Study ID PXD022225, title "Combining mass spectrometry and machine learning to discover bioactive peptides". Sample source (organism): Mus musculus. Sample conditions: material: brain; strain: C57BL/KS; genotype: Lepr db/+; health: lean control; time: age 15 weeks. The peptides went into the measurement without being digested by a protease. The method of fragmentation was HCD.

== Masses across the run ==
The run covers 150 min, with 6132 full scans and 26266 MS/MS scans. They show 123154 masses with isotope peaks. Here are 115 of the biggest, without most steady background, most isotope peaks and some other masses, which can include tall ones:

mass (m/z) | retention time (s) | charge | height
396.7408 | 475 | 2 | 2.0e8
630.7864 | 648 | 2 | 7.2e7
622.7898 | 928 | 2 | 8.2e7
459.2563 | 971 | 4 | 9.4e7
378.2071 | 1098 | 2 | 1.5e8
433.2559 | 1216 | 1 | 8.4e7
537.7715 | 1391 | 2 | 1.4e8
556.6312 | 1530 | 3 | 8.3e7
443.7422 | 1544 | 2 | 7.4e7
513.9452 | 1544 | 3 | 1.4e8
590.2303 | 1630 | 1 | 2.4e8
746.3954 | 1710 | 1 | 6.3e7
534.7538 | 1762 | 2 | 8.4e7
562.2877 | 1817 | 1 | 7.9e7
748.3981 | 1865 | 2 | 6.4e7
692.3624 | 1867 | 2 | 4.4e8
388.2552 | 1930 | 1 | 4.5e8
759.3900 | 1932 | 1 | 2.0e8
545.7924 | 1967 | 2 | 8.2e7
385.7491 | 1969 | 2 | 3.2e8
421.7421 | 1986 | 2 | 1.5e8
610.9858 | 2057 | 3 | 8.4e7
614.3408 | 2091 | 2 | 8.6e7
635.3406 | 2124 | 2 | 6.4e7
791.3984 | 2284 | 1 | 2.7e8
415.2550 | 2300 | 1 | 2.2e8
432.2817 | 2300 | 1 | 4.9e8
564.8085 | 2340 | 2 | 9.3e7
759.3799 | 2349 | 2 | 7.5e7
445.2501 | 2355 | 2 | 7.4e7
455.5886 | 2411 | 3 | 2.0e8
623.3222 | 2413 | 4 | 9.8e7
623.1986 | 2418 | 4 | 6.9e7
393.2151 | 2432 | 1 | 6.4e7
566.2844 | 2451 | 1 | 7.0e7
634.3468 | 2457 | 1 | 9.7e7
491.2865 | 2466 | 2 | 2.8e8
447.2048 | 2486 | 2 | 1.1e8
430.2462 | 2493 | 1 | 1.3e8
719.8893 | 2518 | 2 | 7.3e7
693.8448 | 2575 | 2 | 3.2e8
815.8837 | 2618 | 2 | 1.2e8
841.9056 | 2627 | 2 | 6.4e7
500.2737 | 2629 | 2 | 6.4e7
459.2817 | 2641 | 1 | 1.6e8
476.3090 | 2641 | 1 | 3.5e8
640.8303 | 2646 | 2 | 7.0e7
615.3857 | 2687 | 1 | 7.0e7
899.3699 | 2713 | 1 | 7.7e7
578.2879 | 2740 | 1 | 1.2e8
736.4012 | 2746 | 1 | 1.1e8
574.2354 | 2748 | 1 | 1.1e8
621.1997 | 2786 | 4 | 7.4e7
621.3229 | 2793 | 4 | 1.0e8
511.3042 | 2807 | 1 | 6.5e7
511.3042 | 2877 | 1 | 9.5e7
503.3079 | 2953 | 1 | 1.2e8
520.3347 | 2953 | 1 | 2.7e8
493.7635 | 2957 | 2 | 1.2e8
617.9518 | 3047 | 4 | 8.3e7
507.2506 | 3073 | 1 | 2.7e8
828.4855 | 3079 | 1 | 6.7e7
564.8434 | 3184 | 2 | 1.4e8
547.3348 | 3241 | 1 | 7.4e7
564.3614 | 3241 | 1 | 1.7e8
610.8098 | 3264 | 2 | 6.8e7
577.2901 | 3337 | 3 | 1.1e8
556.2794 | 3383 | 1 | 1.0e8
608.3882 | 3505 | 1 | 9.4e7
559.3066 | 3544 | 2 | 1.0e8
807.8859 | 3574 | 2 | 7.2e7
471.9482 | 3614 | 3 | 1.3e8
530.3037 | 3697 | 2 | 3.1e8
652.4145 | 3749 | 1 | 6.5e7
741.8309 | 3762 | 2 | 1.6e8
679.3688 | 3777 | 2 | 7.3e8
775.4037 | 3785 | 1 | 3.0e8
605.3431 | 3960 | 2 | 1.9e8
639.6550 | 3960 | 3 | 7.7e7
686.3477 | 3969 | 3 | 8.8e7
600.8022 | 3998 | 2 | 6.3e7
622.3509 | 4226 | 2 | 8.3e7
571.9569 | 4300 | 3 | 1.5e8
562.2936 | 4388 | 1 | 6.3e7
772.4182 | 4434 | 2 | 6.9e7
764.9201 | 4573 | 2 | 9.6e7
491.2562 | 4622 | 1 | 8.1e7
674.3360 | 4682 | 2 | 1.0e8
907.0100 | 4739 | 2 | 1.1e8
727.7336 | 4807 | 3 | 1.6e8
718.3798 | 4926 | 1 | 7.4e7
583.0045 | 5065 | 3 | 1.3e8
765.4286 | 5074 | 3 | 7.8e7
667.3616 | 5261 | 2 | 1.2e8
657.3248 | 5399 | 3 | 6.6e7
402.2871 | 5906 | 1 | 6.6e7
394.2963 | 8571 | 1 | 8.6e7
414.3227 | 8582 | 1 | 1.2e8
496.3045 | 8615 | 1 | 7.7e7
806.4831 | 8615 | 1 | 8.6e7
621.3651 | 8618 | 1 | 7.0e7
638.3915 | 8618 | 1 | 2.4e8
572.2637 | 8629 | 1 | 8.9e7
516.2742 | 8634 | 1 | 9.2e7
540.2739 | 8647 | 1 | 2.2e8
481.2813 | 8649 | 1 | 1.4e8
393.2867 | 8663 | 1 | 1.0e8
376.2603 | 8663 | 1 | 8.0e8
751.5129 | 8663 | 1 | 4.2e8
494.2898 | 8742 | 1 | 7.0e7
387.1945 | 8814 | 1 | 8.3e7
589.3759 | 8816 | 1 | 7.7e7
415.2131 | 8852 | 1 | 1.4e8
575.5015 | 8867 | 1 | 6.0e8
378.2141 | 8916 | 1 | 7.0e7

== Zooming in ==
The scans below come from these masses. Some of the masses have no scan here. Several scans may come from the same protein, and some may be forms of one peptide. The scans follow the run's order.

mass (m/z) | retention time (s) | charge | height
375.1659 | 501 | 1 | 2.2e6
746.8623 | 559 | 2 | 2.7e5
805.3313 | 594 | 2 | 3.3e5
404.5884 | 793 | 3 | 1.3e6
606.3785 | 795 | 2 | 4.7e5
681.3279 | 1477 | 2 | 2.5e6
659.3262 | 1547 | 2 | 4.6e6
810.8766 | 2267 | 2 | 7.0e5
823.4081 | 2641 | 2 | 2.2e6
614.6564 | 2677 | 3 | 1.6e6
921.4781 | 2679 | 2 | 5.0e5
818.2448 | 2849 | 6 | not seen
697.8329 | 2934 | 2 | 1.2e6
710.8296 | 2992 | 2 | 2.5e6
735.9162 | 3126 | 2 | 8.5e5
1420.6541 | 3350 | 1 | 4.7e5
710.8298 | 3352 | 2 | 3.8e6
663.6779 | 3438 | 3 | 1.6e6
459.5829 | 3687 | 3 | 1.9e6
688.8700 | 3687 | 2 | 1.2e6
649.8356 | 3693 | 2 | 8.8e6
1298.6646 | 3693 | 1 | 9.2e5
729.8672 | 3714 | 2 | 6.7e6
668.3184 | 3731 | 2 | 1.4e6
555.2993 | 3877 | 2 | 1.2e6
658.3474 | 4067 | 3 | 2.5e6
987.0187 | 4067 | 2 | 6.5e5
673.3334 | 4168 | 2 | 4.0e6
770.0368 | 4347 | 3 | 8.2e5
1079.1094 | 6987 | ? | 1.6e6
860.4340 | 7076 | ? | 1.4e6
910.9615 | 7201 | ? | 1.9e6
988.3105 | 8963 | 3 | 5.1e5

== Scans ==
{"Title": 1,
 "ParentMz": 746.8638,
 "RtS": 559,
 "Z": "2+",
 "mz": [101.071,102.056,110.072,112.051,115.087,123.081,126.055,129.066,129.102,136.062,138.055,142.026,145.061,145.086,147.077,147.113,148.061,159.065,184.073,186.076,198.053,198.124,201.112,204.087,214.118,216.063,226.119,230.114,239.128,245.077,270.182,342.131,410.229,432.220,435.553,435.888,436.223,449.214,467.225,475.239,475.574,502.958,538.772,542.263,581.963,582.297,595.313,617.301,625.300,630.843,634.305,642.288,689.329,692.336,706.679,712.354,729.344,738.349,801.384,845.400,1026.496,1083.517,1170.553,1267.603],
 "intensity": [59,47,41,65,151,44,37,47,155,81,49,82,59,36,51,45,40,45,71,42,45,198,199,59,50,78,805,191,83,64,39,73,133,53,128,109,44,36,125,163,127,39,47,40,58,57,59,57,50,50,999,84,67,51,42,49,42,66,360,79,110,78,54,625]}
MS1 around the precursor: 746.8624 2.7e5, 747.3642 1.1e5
Peak annotations: 147.113 y1 | 432.220 y6 | 617.301 y9 | 801.384 y11 | 1026.496 y13 | 1083.517 y14 | 542.263 y14^2 | 1170.553 y15 | 1267.603 y16 | 634.305 y16^2 | 226.119 b2 | 467.225 b5 | 692.336 b7 | 129.102 y1-H2O | 625.300 y16-H2O^2 | 689.329 y17-H2O^2 | 449.214 b5-H2O | 198.124 a2 | 738.349 precursor-NH3^2 | 129.066 int(GA) | 145.061 int(SG) | 101.071 imm. Q
Top candidate: PQPSGPQPSGGAGGGGGK [fairly high, 90%]
Source protein: Mitochondrial inner membrane m-AAA protease component AFG3L2 (Afg3l2, Q8JZQ2)

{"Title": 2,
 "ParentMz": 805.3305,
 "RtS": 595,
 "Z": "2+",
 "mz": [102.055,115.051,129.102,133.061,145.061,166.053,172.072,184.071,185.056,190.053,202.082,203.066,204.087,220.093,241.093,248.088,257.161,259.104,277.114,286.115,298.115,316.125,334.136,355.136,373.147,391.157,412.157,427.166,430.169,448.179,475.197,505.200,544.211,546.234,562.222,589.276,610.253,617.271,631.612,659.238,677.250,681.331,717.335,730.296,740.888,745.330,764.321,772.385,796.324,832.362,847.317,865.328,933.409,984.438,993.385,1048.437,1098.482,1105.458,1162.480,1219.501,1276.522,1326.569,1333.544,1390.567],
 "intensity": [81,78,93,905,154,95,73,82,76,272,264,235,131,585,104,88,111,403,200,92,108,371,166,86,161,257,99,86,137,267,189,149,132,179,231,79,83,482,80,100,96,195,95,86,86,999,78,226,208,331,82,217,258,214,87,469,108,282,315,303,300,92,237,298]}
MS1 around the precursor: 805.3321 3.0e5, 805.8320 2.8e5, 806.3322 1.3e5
Peak annotations: 133.061 y1 | 220.093 y2 | 277.114 y3 | 334.136 y4 | 391.157 y5 | 448.179 y6 | 505.200 y7 | 562.222 y8 | 677.250 y9 | 865.328 y11 | 993.385 y12 | 190.053 b1 | 475.197 b3 | 546.234 b4 | 617.271 b5 | 745.330 b6 | 832.362 b7 | 933.409 b8 | 1048.437 b9 | 1105.458 b10 | 1162.480 b11 | 1219.501 b12 | 610.253 b12^2 | 1276.522 b13 | 1333.544 b14 | 1390.567 b15 | 115.051 y1-H2O | 202.082 y2-H2O | 203.066 y2-NH3 | 259.104 y3-H2O | 316.125 y4-H2O | 373.147 y5-H2O | 430.169 y6-H2O | 544.211 y8-H2O | 659.238 y9-H2O | 847.317 y11-H2O | 681.331 b6-CH4SO | 984.438 b9-CH4SO | 1098.482 b11-CH4SO | 1326.569 b15-CH4SO | 730.296 b16-H2O^2 | 589.276 a5 | 717.335 a6 | 796.324 precursor-H2O^2 | 145.061 int(GS) | 172.072 int(GGG) | 102.055 imm. E
Top candidate: [+42.0106]-M[+15.9949]ERAAQSTDGGGGGGSN [high, 99%]
Source protein: Oxysterol-binding protein-related protein 10 (Osbpl10, S4R1M9)

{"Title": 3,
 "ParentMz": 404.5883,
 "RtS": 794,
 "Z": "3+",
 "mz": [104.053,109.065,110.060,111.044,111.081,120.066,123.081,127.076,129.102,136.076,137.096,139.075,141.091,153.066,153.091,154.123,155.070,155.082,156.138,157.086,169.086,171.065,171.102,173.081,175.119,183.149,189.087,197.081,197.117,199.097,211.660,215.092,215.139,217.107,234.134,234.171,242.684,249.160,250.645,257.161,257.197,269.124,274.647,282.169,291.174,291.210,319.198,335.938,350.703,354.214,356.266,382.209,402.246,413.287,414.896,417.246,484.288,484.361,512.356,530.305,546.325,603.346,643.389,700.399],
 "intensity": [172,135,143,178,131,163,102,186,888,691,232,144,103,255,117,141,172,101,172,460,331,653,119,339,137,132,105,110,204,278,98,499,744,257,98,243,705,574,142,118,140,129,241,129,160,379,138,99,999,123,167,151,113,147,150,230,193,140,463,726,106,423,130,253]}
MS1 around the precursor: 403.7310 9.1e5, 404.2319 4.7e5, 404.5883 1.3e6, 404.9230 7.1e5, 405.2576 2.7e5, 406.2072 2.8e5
Peak annotations: 120.066 y1 | 319.198 y3 | 546.325 y6 | 603.346 y7 | 700.399 y8 | 350.703 y8^2 | 257.197 b2 | 129.102 b2^2 | 413.287 b4 | 512.356 b5 | 484.361 a5 | 269.124 int(PGGG) | 382.209 int(PGGGL)
Top candidate: KKGVVPGGGLKAT [high, 99%]
Source protein: Eukaryotic translation initiation factor 3 subunit J-A (Eif3j1, Q3UGC7) (or a close relative)

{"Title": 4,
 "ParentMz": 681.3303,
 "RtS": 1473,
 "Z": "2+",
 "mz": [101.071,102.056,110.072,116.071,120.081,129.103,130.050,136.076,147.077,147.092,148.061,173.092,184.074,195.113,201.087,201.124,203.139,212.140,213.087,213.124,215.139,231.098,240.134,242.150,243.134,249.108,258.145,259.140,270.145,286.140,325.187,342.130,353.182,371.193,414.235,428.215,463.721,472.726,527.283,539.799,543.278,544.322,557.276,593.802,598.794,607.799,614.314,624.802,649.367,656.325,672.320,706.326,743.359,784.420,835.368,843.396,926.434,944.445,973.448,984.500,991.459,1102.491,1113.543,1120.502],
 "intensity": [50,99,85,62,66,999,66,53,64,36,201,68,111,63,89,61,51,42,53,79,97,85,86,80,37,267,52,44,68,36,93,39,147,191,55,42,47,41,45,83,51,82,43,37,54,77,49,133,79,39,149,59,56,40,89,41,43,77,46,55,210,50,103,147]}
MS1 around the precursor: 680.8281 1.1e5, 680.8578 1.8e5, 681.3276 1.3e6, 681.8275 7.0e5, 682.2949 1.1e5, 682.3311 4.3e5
Peak annotations: 148.061 y1 | 249.108 y2 | 706.326 y6 | 835.368 y7 | 991.459 y9 | 1120.502 y10 | 624.802 y11^2 | 242.150 b2 | 371.193 b3 | 428.215 b4 | 527.283 b5 | 656.325 b6 | 784.420 b7 | 984.500 b9 | 1113.543 b10 | 557.276 b10^2 | 607.799 b11^2 | 130.050 y1-H2O | 231.098 y2-H2O | 973.448 y9-H2O | 1102.491 y10-H2O | 353.182 b3-H2O | 598.794 b11-H2O^2 | 672.320 precursor-H2O^2 | 173.092 int(AE-CO) | 201.087 int(AE) | 240.134 int(KE-H2O) | 258.145 int(KE) | 286.140 int(EGV) | 414.235 int(KEGV) | 102.056 imm. E
Top candidate: [+42.0106]-AKEGVEKAEETE [high, 99%]
Source protein: Synaptic vesicle membrane protein VAT-1 homolog-like (Vat1l, Q80TB8)

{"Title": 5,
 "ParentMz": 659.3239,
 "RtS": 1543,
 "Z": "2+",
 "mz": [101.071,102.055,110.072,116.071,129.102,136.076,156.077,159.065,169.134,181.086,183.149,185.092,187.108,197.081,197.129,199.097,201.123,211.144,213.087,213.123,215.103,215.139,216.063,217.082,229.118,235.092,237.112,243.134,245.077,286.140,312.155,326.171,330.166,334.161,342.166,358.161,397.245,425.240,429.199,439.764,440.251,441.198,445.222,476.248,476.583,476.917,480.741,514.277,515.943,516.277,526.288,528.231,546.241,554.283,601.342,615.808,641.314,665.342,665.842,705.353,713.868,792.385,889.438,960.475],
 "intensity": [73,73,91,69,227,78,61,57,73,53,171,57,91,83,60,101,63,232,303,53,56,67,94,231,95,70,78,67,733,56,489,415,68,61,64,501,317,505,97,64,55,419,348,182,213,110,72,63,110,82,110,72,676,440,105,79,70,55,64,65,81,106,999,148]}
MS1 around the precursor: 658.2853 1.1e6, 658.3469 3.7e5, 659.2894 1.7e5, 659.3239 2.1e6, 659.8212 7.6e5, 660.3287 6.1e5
Peak annotations: 705.353 y7 | 792.385 y8 | 889.438 y9 | 445.222 y9^2 | 960.475 y10 | 480.741 y10^2 | 245.077 b2 | 358.161 b3 | 429.199 b4 | 217.082 a2 | 330.166 a3 | 102.055 imm. E
Top candidate: DELAPSGTGVSRE [fairly high, 90%]
Source protein: Amyloid beta precursor like protein 1 (Aplp1, Q03157)

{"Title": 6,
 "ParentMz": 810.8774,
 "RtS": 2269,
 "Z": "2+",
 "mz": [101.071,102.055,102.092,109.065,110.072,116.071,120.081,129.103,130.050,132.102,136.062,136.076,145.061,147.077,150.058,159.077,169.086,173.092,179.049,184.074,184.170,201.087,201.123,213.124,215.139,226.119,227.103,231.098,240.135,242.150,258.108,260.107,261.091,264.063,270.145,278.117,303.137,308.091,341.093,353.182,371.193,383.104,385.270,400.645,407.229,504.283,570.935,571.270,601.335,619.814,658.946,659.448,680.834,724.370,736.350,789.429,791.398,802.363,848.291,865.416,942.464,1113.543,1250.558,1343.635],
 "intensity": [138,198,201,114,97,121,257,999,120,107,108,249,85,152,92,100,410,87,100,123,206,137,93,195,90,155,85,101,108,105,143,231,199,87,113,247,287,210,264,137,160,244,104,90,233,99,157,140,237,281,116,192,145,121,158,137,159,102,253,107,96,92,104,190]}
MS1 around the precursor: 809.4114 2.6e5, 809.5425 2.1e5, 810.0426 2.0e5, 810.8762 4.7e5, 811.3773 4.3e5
Against scan 4, this peptide measures about 259.09 Da heavier. Shared peaks include scan 4's b2, b3 and b10. Shifted by that mass: that scan's y9 to 1250.558 (y11 here).
Peak annotations: 150.058 y1 | 278.117 y2 | 1250.558 y11 | 242.150 b2 | 371.193 b3 | 1113.543 b10 | 1343.635 b12 | 736.350 b13^2 | 260.107 y2-H2O | 261.091 y2-NH3 | 353.182 b3-H2O | 802.363 precursor-NH3^2 | 101.071 imm. Q | 102.055 imm. E
Top candidate: [+42.0106]-AKEGVEKAEETEQM [fairly high, 90%]
Source protein: Synaptic vesicle membrane protein VAT-1 homolog-like (Vat1l, Q80TB8)

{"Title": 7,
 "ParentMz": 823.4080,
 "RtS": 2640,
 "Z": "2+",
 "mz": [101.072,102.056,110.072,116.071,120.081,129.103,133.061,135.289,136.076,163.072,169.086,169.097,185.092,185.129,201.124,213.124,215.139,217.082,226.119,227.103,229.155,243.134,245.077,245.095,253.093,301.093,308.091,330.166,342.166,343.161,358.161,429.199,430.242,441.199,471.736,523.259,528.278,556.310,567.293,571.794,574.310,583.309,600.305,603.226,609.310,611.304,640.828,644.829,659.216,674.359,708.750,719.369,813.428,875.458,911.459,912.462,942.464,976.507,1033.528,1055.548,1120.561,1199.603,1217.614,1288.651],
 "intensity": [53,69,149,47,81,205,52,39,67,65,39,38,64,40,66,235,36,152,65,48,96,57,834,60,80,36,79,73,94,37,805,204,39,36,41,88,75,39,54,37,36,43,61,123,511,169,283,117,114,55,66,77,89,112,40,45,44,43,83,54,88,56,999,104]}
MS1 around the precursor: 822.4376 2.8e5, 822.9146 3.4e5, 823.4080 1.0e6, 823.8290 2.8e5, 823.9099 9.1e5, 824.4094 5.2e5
Compared with scan 5, the neutral mass is about 328.17 Da heavier. Shared peaks include that scan's b2, b3 and b4. Moved by the same mass, divided by the ion's charge: scan 5's y7 to 1033.528 (y11 here), y8 to 1120.561 (y12 here), y9 to 1217.614 (y13 here), y9^2 to 609.310 (y13^2 here), y10 to 1288.651 (y14 here).
Peak annotations: 163.072 y2 | 719.369 y7 | 875.458 y9 | 976.507 y10 | 1033.528 y11 | 1120.561 y12 | 1217.614 y13 | 609.310 y13^2 | 1288.651 y14 | 644.829 y14^2 | 245.077 b2 | 358.161 b3 | 429.199 b4 | 1199.603 y13-H2O | 600.305 y13-H2O^2 | 217.082 a2 | 330.166 a3 | 169.097 int(AP) | 185.092 int(PS) | 185.129 int(LA) | 201.124 int(LS) | 215.139 int(EL-CO) | 243.134 int(EL) | 343.161 int(PSGT) | 102.056 imm. E
Top candidate: DELAPSGTGVSREALSG [high, 99%]
Source protein: Amyloid beta precursor like protein 1 (Aplp1, Q03157)

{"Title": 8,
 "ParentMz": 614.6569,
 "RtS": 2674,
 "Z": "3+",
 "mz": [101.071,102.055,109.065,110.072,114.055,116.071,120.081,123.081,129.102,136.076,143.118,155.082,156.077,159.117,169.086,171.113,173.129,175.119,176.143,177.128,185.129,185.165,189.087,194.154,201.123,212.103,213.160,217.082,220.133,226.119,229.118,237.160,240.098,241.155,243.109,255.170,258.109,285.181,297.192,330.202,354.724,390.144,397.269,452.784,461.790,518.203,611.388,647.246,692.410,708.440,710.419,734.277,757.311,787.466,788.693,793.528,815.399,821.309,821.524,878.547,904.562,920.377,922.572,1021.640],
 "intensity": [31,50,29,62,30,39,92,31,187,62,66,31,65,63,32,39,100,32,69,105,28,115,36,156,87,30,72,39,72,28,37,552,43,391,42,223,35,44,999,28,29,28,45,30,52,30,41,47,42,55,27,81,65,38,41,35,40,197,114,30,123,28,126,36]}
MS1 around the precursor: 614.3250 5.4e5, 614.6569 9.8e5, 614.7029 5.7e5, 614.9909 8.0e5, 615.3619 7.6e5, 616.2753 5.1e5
Peak annotations: 156.077 y1 | 243.109 y2 | 390.144 y3 | 518.203 y4 | 647.246 y5 | 734.277 y6 | 821.309 y7 | 920.377 y8 | 815.399 y14^2 | 213.160 b2 | 611.388 b5 | 708.440 b6 | 354.724 b6^2 | 821.524 b7 | 922.572 b8 | 461.790 b8^2 | 1021.640 b9 | 757.311 y7-CH4SO | 297.192 b5-H2O^2 | 904.562 b8-H2O | 452.784 b8-H2O^2 | 185.165 a2 | 793.528 a7 | 173.129 int(TV-CO) | 189.087 int(SE-CO) | 201.123 int(TV) | 217.082 int(SE) | 240.098 int(EQ-H2O) | 258.109 int(EQ) | 101.071 imm. Q | 102.055 imm. E | 110.072 imm. H
Top candidate: IVLREPITVSSEQM[+15.9949]SH [high, 99%]
Source protein: Carbonic anhydrase 2 (Ca2, P00920)

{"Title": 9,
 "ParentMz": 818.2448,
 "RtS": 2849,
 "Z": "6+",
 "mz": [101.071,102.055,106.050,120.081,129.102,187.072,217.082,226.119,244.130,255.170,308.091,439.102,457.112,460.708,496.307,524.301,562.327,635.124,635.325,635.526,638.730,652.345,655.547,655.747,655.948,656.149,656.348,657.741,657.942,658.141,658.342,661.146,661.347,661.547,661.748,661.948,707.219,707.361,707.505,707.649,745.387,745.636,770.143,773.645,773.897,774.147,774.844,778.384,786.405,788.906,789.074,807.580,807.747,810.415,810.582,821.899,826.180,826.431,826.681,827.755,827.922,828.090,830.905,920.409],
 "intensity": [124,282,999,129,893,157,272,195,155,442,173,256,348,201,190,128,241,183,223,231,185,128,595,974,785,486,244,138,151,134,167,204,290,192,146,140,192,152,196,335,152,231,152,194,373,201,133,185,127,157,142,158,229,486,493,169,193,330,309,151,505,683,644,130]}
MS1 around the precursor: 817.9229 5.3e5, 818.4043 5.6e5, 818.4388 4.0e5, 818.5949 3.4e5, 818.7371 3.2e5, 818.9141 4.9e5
Peak annotations: no ion series assigned
Top candidate: none found

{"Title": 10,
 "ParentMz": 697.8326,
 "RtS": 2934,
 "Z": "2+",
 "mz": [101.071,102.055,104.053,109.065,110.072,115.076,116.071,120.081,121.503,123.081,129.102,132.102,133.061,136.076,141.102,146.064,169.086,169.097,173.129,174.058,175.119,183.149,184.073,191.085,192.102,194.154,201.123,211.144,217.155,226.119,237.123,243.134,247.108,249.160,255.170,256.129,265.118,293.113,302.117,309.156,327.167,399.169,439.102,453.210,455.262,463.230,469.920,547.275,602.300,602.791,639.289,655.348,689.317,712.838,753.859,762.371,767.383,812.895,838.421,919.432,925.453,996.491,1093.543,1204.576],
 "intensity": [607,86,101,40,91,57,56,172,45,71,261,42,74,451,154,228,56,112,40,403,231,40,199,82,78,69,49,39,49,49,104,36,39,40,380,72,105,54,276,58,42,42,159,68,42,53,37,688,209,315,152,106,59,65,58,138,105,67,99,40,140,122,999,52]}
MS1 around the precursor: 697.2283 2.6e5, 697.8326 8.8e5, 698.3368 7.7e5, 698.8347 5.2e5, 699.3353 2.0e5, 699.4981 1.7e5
Peak annotations: no ion series assigned
Top candidate: no confident match

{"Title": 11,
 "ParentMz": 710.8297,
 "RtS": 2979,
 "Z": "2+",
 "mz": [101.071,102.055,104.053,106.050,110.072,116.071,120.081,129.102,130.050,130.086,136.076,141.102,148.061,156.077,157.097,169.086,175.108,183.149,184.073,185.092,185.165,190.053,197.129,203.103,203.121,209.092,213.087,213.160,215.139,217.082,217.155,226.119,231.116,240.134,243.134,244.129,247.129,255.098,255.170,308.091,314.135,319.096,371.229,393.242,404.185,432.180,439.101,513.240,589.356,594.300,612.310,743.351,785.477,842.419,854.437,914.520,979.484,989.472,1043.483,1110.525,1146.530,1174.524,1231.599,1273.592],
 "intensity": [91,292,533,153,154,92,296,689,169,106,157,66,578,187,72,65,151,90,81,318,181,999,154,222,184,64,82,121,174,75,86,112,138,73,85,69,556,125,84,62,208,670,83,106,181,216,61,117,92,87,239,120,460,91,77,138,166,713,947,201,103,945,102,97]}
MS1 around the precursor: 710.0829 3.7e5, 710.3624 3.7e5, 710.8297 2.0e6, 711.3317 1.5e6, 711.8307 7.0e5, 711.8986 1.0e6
Peak annotations: 148.061 y1 | 247.129 y2 | 989.472 y8 | 1231.599 y10 | 190.053 b1 | 319.096 b2 | 432.180 b3 | 1043.483 b8 | 1174.524 b9 | 1273.592 b10 | 130.050 y1-H2O | 255.098 b2-CH4SO | 979.484 b8-CH4SO | 513.240 b8-H2O^2 | 1110.525 b9-CH4SO | 404.185 a3 | 1146.530 a9 | 203.121 int(MV-CO) | 215.139 int(EI-CO) | 231.116 int(MV) | 243.134 int(EI) | 612.310 int(PRQTE) | 743.351 int(PRQTEM) | 101.071 imm. Q | 102.055 imm. E | 104.053 imm. M
Top candidate: [+42.0106]-M[+15.9949]EIPRQTEMVE [high, 99%]
Source protein: Sodium-coupled neutral amino acid transporter 3 (Slc38a3, Q9DCP2)

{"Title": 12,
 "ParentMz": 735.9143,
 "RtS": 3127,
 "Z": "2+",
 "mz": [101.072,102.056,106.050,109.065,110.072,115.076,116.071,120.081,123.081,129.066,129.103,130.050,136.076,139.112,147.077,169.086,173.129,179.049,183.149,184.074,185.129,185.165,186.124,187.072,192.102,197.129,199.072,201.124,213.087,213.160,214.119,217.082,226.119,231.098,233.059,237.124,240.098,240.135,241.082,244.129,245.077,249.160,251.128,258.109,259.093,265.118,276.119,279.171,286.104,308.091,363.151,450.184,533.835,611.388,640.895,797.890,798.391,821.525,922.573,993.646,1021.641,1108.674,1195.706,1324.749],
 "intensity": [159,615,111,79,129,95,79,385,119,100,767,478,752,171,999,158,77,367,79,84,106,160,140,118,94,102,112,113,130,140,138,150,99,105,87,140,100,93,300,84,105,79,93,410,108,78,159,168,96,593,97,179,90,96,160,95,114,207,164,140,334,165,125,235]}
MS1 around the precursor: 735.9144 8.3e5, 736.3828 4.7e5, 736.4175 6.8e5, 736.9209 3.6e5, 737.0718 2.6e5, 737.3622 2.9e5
Against scan 8, this peptide measures about 371.13 Da lighter. Recurring here: scan 8's b2, b5, b7, b8 and b9. Moved by the same mass: scan 8's y6 to 363.151 (y3 here), y7 to 450.184 (y4 here).
Peak annotations: 147.077 y1 | 276.119 y2 | 363.151 y3 | 450.184 y4 | 213.160 b2 | 611.388 b5 | 821.525 b7 | 922.573 b8 | 1021.641 b9 | 1108.674 b10 | 1195.706 b11 | 1324.749 b12 | 129.066 y1-H2O | 130.050 y1-NH3 | 258.109 y2-H2O | 259.093 y2-NH3 | 185.165 a2 | 993.646 a9 | 101.072 imm. Q | 102.056 imm. E
Top candidate: IVLREPITVSSEQ [high, 99%]
Source protein: Carbonic anhydrase 2 (Ca2, P00920)

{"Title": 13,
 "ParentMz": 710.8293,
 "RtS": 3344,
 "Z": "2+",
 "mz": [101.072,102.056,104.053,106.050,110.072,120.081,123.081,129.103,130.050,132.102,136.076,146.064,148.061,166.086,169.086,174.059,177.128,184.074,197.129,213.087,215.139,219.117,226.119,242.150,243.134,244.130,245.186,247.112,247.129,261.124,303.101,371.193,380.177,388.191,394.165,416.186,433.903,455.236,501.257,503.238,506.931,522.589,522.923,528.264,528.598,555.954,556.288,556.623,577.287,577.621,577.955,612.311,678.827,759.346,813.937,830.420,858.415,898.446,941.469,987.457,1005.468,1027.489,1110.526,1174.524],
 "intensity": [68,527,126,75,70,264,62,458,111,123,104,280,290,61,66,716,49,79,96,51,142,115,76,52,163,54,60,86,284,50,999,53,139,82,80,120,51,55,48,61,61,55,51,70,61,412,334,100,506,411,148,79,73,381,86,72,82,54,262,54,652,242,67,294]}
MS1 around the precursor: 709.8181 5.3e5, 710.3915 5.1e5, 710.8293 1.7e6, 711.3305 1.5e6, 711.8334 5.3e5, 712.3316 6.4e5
The same precursor as scan 11, but 6 min later. A modification may sit on another residue here, which would move the fragments between the two sites. Shared peaks include that scan's b9, y1 and y2.
Peak annotations: 148.061 y1 | 247.129 y2 | 394.165 y3 | 1005.468 y8 | 503.238 y8^2 | 174.059 b1 | 303.101 b2 | 416.186 b3 | 898.446 b7 | 1027.489 b8 | 1174.524 b9 | 130.050 y1-H2O | 941.469 y8-CH4SO | 987.457 y8-H2O | 1110.526 b9-CH4SO | 146.064 a1 | 388.191 a3 | 678.827 precursor-CH4SO^2 | 215.139 int(EI-CO) | 219.117 int(M[+15.9949]V-CO) | 243.134 int(EI) | 247.112 int(M[+15.9949]V) | 612.311 int(PRQTE) | 759.346 int(PRQTEM[+15.9949]) | 101.072 imm. Q | 102.056 imm. E | 104.053 imm. M
Top candidate: [+42.0106]-MEIPRQTEM[+15.9949]VE [high, 99%]
Source protein: Sodium-coupled neutral amino acid transporter 3 (Slc38a3, Q9DCP2)

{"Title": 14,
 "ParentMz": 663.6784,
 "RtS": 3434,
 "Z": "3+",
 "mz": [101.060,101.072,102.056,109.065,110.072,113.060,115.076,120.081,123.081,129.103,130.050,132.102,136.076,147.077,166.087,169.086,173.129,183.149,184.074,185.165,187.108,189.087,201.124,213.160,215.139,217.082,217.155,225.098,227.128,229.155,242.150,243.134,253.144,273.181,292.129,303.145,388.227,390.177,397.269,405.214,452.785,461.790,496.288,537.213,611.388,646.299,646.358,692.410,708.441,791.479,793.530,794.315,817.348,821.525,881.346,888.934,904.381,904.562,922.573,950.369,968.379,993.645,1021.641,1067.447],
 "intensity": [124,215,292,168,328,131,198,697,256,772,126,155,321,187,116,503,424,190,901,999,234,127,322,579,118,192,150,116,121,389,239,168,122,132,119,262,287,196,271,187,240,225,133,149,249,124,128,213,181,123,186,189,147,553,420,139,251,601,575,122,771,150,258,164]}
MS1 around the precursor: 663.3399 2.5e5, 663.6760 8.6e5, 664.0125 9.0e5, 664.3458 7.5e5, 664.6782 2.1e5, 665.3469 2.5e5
Against scan 8, the neutral mass is about 147.06 Da heavier. Recurring here: that scan's b2, b5, b6, b7, b8, b8^2 and b9. Shifted by that mass: that scan's y1 to 303.145 (y2 here), y2 to 390.177 (y3 here), y3 to 537.213 (y4 here), y5 to 794.315 (y6 here), y6 to 881.346 (y7 here).
Peak annotations: 166.087 y1 | 303.145 y2 | 390.177 y3 | 537.213 y4 | 794.315 y6 | 881.346 y7 | 968.379 y8 | 1067.447 y9 | 888.934 y15^2 | 213.160 b2 | 611.388 b5 | 708.441 b6 | 821.525 b7 | 922.573 b8 | 461.790 b8^2 | 1021.641 b9 | 817.348 y7-CH4SO | 904.381 y8-CH4SO | 950.369 y8-H2O | 904.562 b8-H2O | 452.785 b8-H2O^2 | 185.165 a2 | 793.530 a7 | 993.645 a9 | 173.129 int(TV-CO) | 187.108 int(VS) | 189.087 int(SE-CO) | 201.124 int(TV) | 215.139 int(IT) | 217.082 int(SE) | 225.098 int(SH) | 496.288 int(LREP) | 101.072 imm. Q | 102.056 imm. E | 110.072 imm. H | 120.081 imm. F
Top candidate: IVLREPITVSSEQM[+15.9949]SHF [high, 99%]
Source protein: Carbonic anhydrase 2 (Ca2, P00920)

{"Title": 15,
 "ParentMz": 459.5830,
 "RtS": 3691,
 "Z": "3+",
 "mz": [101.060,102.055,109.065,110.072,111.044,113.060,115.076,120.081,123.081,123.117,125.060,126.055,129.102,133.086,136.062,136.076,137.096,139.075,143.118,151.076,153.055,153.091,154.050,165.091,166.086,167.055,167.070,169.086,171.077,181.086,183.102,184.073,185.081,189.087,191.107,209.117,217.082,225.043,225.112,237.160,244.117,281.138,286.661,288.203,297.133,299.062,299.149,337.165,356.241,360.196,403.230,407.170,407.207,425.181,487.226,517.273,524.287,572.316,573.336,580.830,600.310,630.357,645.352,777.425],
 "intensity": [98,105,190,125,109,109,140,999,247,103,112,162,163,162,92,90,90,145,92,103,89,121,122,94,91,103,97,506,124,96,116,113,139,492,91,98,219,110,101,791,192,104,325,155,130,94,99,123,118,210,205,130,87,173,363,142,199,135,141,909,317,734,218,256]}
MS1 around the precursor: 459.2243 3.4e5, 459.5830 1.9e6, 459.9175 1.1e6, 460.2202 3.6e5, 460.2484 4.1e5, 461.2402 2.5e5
Peak annotations: 288.203 y2 | 403.230 y3 | 573.336 y5 | 630.357 y6 | 777.425 y7 | 580.830 y10^2 | 645.352 y11^2 | 217.082 b2 | 487.226 b4 | 244.117 b4^2 | 600.310 b5 | 572.316 y10-NH3^2 | 189.087 a2 | 102.055 imm. E | 120.081 imm. F
Top candidate: SENRIFGGLDRL [high, 99%]
Source protein: Acidic leucine-rich nuclear phosphoprotein 32 family member B (Anp32b, Q9EST5)

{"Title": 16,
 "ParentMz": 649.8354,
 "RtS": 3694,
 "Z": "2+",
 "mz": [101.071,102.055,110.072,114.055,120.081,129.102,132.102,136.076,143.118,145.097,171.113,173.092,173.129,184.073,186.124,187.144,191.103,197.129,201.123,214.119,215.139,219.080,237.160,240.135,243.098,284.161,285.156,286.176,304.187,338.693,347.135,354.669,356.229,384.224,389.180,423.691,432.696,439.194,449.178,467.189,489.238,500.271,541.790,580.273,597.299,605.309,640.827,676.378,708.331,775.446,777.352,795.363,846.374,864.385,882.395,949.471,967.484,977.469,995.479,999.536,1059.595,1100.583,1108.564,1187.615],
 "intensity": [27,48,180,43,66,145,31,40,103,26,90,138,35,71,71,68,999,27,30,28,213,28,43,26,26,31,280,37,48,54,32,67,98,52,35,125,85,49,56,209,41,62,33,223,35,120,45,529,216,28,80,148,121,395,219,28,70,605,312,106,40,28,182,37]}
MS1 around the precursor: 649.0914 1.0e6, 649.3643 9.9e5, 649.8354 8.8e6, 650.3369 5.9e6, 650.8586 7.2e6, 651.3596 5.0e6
Peak annotations: 191.103 y2 | 304.187 y3 | 114.055 b1 | 243.098 b2 | 467.189 b4 | 580.273 b5 | 708.331 b6 | 354.669 b6^2 | 795.363 b7 | 882.395 b8 | 995.479 b9 | 1108.564 b10 | 605.309 b11^2 | 173.092 y2-H2O | 286.176 y3-H2O | 449.178 b4-H2O | 777.352 b7-H2O | 389.180 b7-H2O^2 | 864.385 b8-H2O | 432.696 b8-H2O^2 | 977.469 b9-H2O | 489.238 b9-H2O^2 | 439.194 a4 | 967.484 a9 | 640.827 precursor-H2O^2 | 173.129 int(SL-CO) | 187.144 int(IT-CO) | 197.129 int(IT-H2O) | 201.123 int(SL) | 215.139 int(IT) | 101.071 imm. Q | 102.055 imm. E | 110.072 imm. H
Top candidate: [+42.0106]-AESHLQSSLITA [high, 99%]
Source protein: Calbindin (Calb1, P12658)

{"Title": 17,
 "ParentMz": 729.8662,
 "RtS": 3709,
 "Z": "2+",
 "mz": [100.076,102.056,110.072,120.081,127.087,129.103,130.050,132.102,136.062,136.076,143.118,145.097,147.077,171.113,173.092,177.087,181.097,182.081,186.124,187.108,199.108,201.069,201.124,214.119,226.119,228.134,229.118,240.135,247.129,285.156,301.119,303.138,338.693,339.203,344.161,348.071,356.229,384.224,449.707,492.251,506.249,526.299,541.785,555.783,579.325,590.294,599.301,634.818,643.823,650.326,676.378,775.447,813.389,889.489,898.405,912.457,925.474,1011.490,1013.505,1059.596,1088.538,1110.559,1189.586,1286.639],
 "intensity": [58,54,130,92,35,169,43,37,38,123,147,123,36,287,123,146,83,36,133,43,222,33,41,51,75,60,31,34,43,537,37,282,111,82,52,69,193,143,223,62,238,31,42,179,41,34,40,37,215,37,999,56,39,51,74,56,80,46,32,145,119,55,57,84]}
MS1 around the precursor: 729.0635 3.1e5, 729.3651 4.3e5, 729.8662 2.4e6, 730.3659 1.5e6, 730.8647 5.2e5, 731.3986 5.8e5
Peak annotations: 177.087 y2 | 526.299 y5 | 925.474 y9 | 1088.538 y10 | 1189.586 y11 | 1286.639 y12 | 643.823 y12^2 | 173.092 b2 | 634.818 y12-H2O^2 | 145.097 a2 | 110.072 imm. H | 136.076 imm. Y
Top candidate: ATPTYGDLNHLVSA [fairly high, 90%]
Source protein: Tubulin beta-3 chain (Tubb3, Q9ERD7)

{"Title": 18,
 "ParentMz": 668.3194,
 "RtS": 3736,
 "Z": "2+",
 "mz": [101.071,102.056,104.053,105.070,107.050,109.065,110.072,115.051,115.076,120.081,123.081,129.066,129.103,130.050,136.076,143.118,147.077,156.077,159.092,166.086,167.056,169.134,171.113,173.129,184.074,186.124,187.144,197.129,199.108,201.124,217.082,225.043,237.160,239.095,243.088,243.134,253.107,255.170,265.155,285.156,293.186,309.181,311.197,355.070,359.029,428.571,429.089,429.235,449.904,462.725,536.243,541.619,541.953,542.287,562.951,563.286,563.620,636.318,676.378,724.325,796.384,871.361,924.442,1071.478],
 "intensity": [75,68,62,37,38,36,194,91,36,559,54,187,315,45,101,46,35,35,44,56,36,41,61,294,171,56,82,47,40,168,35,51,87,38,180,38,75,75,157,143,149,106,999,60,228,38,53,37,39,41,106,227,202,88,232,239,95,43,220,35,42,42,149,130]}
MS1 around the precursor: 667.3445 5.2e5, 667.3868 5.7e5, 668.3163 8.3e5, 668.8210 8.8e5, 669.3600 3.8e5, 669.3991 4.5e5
Peak annotations: no ion series assigned
Top candidate: not identified

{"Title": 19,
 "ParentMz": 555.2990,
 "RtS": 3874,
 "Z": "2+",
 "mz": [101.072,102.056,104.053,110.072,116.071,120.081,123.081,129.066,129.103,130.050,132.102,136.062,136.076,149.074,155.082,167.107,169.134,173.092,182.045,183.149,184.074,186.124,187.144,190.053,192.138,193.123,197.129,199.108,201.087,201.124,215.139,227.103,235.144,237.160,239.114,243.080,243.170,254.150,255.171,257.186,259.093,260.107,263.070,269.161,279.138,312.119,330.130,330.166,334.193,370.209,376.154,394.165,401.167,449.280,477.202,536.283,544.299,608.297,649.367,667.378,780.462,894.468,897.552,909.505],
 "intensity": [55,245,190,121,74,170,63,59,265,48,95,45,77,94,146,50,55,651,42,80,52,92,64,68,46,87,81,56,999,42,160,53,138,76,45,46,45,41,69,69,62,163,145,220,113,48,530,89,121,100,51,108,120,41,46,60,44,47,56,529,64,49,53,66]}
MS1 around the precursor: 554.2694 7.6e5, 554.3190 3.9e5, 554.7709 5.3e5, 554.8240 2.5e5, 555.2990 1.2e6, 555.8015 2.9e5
Peak annotations: 132.102 y1 | 269.161 y2 | 370.209 y3 | 667.378 y6 | 334.193 y6^2 | 780.462 y7 | 909.505 y8 | 201.087 b2 | 330.130 b3 | 649.367 y6-H2O | 312.119 b3-H2O | 173.092 a2 | 187.144 int(LT-CO) | 197.129 int(LT-H2O) | 201.124 int(SL) | 215.139 int(LT) | 239.114 int(TH) | 259.093 int(EE) | 536.283 int(PSLTH) | 102.056 imm. E | 110.072 imm. H
Top candidate: AEELPSLTHL [high, 99%]
Source protein: Acidic leucine-rich nuclear phosphoprotein 32 family member B (Anp32b, Q9EST5)

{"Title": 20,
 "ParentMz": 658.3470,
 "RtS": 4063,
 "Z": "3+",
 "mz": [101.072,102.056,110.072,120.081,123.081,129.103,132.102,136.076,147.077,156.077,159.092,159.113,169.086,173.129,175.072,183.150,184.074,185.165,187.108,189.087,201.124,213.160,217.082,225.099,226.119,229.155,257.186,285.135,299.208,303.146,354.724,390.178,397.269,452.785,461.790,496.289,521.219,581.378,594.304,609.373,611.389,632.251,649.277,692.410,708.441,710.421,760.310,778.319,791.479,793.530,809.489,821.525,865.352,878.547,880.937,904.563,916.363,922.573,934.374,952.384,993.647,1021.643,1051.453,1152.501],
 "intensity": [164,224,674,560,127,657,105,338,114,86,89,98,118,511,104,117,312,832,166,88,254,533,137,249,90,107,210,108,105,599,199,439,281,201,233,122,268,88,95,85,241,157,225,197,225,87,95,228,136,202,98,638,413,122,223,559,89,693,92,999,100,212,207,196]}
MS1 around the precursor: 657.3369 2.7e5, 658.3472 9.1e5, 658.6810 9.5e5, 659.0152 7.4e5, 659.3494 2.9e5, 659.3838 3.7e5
Against scan 14, this peptide measures about 15.99 Da lighter. Recurring here: scan 14's b5, b6, b7, b8, b8^2, b9, y2 and y3. Moved by the same mass: that scan's y4 to 521.219, y6 to 778.319, y7 to 865.352, y8 to 952.384, y9 to 1051.453.
Peak annotations: 303.146 y2 | 390.178 y3 | 521.219 y4 | 649.277 y5 | 778.319 y6 | 865.352 y7 | 952.384 y8 | 1051.453 y9 | 1152.501 y10 | 880.937 y15^2 | 213.160 b2 | 611.389 b5 | 708.441 b6 | 354.724 b6^2 | 821.525 b7 | 922.573 b8 | 461.790 b8^2 | 1021.643 b9 | 285.135 y2-H2O | 632.251 y5-NH3 | 760.310 y6-H2O | 934.374 y8-H2O | 904.563 b8-H2O | 452.785 b8-H2O^2 | 185.165 a2 | 793.530 a7 | 993.647 a9 | 147.077 int(SS-CO) | 159.113 int(VS-CO) | 173.129 int(TV-CO) | 175.072 int(SS) | 187.108 int(VS) | 189.087 int(SE-CO) | 201.124 int(TV) | 217.082 int(SE) | 225.099 int(SH) | 496.289 int(LREP) | 101.072 imm. Q | 102.056 imm. E | 110.072 imm. H | 120.081 imm. F
Top candidate: IVLREPITVSSEQMSHF [high, 99%]
Source protein: Carbonic anhydrase 2 (Ca2, P00920)

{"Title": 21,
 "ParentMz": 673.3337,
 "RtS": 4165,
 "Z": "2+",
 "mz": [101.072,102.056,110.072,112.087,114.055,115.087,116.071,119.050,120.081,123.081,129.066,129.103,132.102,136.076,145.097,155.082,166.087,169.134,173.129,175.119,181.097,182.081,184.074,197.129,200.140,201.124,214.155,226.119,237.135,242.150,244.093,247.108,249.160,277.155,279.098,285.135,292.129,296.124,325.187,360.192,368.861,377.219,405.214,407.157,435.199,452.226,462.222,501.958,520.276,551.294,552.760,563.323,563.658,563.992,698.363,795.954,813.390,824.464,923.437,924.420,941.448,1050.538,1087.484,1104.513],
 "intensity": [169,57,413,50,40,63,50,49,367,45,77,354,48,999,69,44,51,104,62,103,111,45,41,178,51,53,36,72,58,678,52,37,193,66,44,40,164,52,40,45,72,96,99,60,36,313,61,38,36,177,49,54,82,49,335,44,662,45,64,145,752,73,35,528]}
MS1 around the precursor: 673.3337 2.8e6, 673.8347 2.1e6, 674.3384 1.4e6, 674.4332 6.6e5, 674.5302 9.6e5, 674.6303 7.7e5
Peak annotations: no ion series assigned
Top candidate: not identified

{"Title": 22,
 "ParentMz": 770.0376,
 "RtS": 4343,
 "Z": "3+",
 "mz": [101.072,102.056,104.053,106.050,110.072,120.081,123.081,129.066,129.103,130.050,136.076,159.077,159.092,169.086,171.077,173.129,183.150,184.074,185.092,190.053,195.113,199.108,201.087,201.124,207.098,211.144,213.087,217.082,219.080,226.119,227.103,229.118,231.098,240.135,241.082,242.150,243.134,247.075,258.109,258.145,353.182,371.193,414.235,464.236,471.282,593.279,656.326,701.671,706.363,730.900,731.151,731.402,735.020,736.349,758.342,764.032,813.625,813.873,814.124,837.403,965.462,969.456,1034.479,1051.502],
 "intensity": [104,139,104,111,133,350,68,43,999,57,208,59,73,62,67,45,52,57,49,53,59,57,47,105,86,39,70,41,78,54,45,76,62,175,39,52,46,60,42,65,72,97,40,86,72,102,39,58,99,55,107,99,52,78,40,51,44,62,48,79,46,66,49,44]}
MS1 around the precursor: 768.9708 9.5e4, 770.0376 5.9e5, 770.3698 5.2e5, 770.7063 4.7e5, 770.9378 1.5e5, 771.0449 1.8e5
Compared with scan 6, this peptide measures about 687.35 Da heavier. Shared peaks include scan 6's b2, b3 and b13^2. Shifted by that mass: that scan's y1 to 837.403 (y7 here), y2 to 965.462 (y8 here).
Peak annotations: 106.050 y1 | 207.098 y2 | 464.236 y4 | 593.279 y5 | 706.363 y6 | 837.403 y7 | 965.462 y8 | 969.456 y17^2 | 242.150 b2 | 371.193 b3 | 656.326 b6 | 736.349 b13^2 | 1051.502 b18^2 | 353.182 b3-H2O | 764.032 precursor-H2O^3 | 414.235 int(KEGV) | 101.072 imm. Q | 102.056 imm. E | 104.053 imm. M
Top candidate: [+42.0106]-AKEGVEKAEETEQMIEKETS [high, 99%]
Source protein: Synaptic vesicle membrane protein VAT-1 homolog-like (Vat1l, Q80TB8)

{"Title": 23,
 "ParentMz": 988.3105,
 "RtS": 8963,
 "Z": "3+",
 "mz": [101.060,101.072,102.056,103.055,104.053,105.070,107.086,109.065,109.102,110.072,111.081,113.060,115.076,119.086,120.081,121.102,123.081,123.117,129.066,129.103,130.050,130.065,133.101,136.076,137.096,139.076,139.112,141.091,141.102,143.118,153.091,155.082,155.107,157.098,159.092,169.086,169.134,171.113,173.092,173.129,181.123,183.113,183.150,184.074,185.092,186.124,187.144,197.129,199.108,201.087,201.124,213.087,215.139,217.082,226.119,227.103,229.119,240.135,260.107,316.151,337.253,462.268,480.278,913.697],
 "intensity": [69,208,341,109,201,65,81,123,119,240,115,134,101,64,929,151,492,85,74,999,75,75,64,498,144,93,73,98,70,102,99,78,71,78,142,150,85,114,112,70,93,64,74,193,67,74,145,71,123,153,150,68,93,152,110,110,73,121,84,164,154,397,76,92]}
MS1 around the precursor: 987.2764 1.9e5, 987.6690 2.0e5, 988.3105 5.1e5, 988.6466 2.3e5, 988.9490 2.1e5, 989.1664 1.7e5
Peak annotations: no ion series assigned
Top candidate: none found

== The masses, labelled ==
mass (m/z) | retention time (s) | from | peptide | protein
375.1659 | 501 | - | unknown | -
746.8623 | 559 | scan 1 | PQPSGPQPSGGAGGGGGK | Afg3l2
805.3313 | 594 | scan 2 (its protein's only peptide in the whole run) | [+42.0106]-M[+15.9949]ERAAQSTDGGGGGGSN | Osbpl10 (rests on one peptide)
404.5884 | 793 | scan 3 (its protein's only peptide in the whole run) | KKGVVPGGGLKAT | Eif3j1 (or a close relative) (rests on one peptide)
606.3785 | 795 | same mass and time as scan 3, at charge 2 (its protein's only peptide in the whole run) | KKGVVPGGGLKAT | Eif3j1 (or a close relative) (rests on one peptide)
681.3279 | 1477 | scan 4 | [+42.0106]-AKEGVEKAEETE | Vat1l
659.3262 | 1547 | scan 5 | DELAPSGTGVSRE | Aplp1
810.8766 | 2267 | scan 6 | [+42.0106]-AKEGVEKAEETEQM | Vat1l
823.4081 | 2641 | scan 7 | DELAPSGTGVSREALSG | Aplp1
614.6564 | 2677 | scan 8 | IVLREPITVSSEQM[+15.9949]SH | Ca2
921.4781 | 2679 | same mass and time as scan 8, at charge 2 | IVLREPITVSSEQM[+15.9949]SH | Ca2
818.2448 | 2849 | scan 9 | unknown | -
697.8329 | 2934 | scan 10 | unknown | -
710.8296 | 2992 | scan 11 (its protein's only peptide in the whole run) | [+42.0106]-M[+15.9949]EIPRQTEMVE | Slc38a3 (rests on one peptide)
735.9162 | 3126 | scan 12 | IVLREPITVSSEQ | Ca2
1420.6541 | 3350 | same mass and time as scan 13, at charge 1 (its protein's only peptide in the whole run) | [+42.0106]-MEIPRQTEM[+15.9949]VE | Slc38a3 (rests on one peptide)
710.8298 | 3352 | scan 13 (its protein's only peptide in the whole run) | [+42.0106]-MEIPRQTEM[+15.9949]VE | Slc38a3 (rests on one peptide)
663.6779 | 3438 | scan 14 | IVLREPITVSSEQM[+15.9949]SHF | Ca2
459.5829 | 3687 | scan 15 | SENRIFGGLDRL | Anp32b
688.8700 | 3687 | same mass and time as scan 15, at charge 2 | SENRIFGGLDRL | Anp32b
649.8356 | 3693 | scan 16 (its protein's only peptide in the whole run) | [+42.0106]-AESHLQSSLITA | Calb1 (rests on one peptide)
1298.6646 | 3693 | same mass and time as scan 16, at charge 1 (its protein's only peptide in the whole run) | [+42.0106]-AESHLQSSLITA | Calb1 (rests on one peptide)
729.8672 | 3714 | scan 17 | ATPTYGDLNHLVSA | Tubb3
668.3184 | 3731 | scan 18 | unknown | -
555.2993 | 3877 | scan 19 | AEELPSLTHL | Anp32b
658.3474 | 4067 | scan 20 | IVLREPITVSSEQMSHF | Ca2
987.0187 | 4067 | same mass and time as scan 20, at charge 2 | IVLREPITVSSEQMSHF | Ca2
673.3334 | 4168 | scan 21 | unknown | -
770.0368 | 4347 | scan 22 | [+42.0106]-AKEGVEKAEETEQMIEKETS | Vat1l
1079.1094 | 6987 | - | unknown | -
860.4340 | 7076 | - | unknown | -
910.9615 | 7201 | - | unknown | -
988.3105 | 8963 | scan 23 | unknown | -

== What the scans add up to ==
- Scans 4, 6 and 22: 3 peptides of Synaptic vesicle membrane protein VAT-1 homolog-like (Vat1l, Q80TB8). These scans cover residues 2-21 of its 417 residues.
- Scans 5 and 7: 2 peptides of Amyloid beta precursor like protein 1 (Aplp1, Q03157). These scans cover residues 572-588 of its 654 residues.
- Scans 8, 12, 14 and 20: 3 peptides of Carbonic anhydrase 2 (Ca2, P00920). These scans cover residues 209-225 of its 260 residues.
- Scans 15 and 19: 2 peptides of Acidic leucine-rich nuclear phosphoprotein 32 family member B (Anp32b, Q9EST5). These scans cover residues 72-93 of its 272 residues.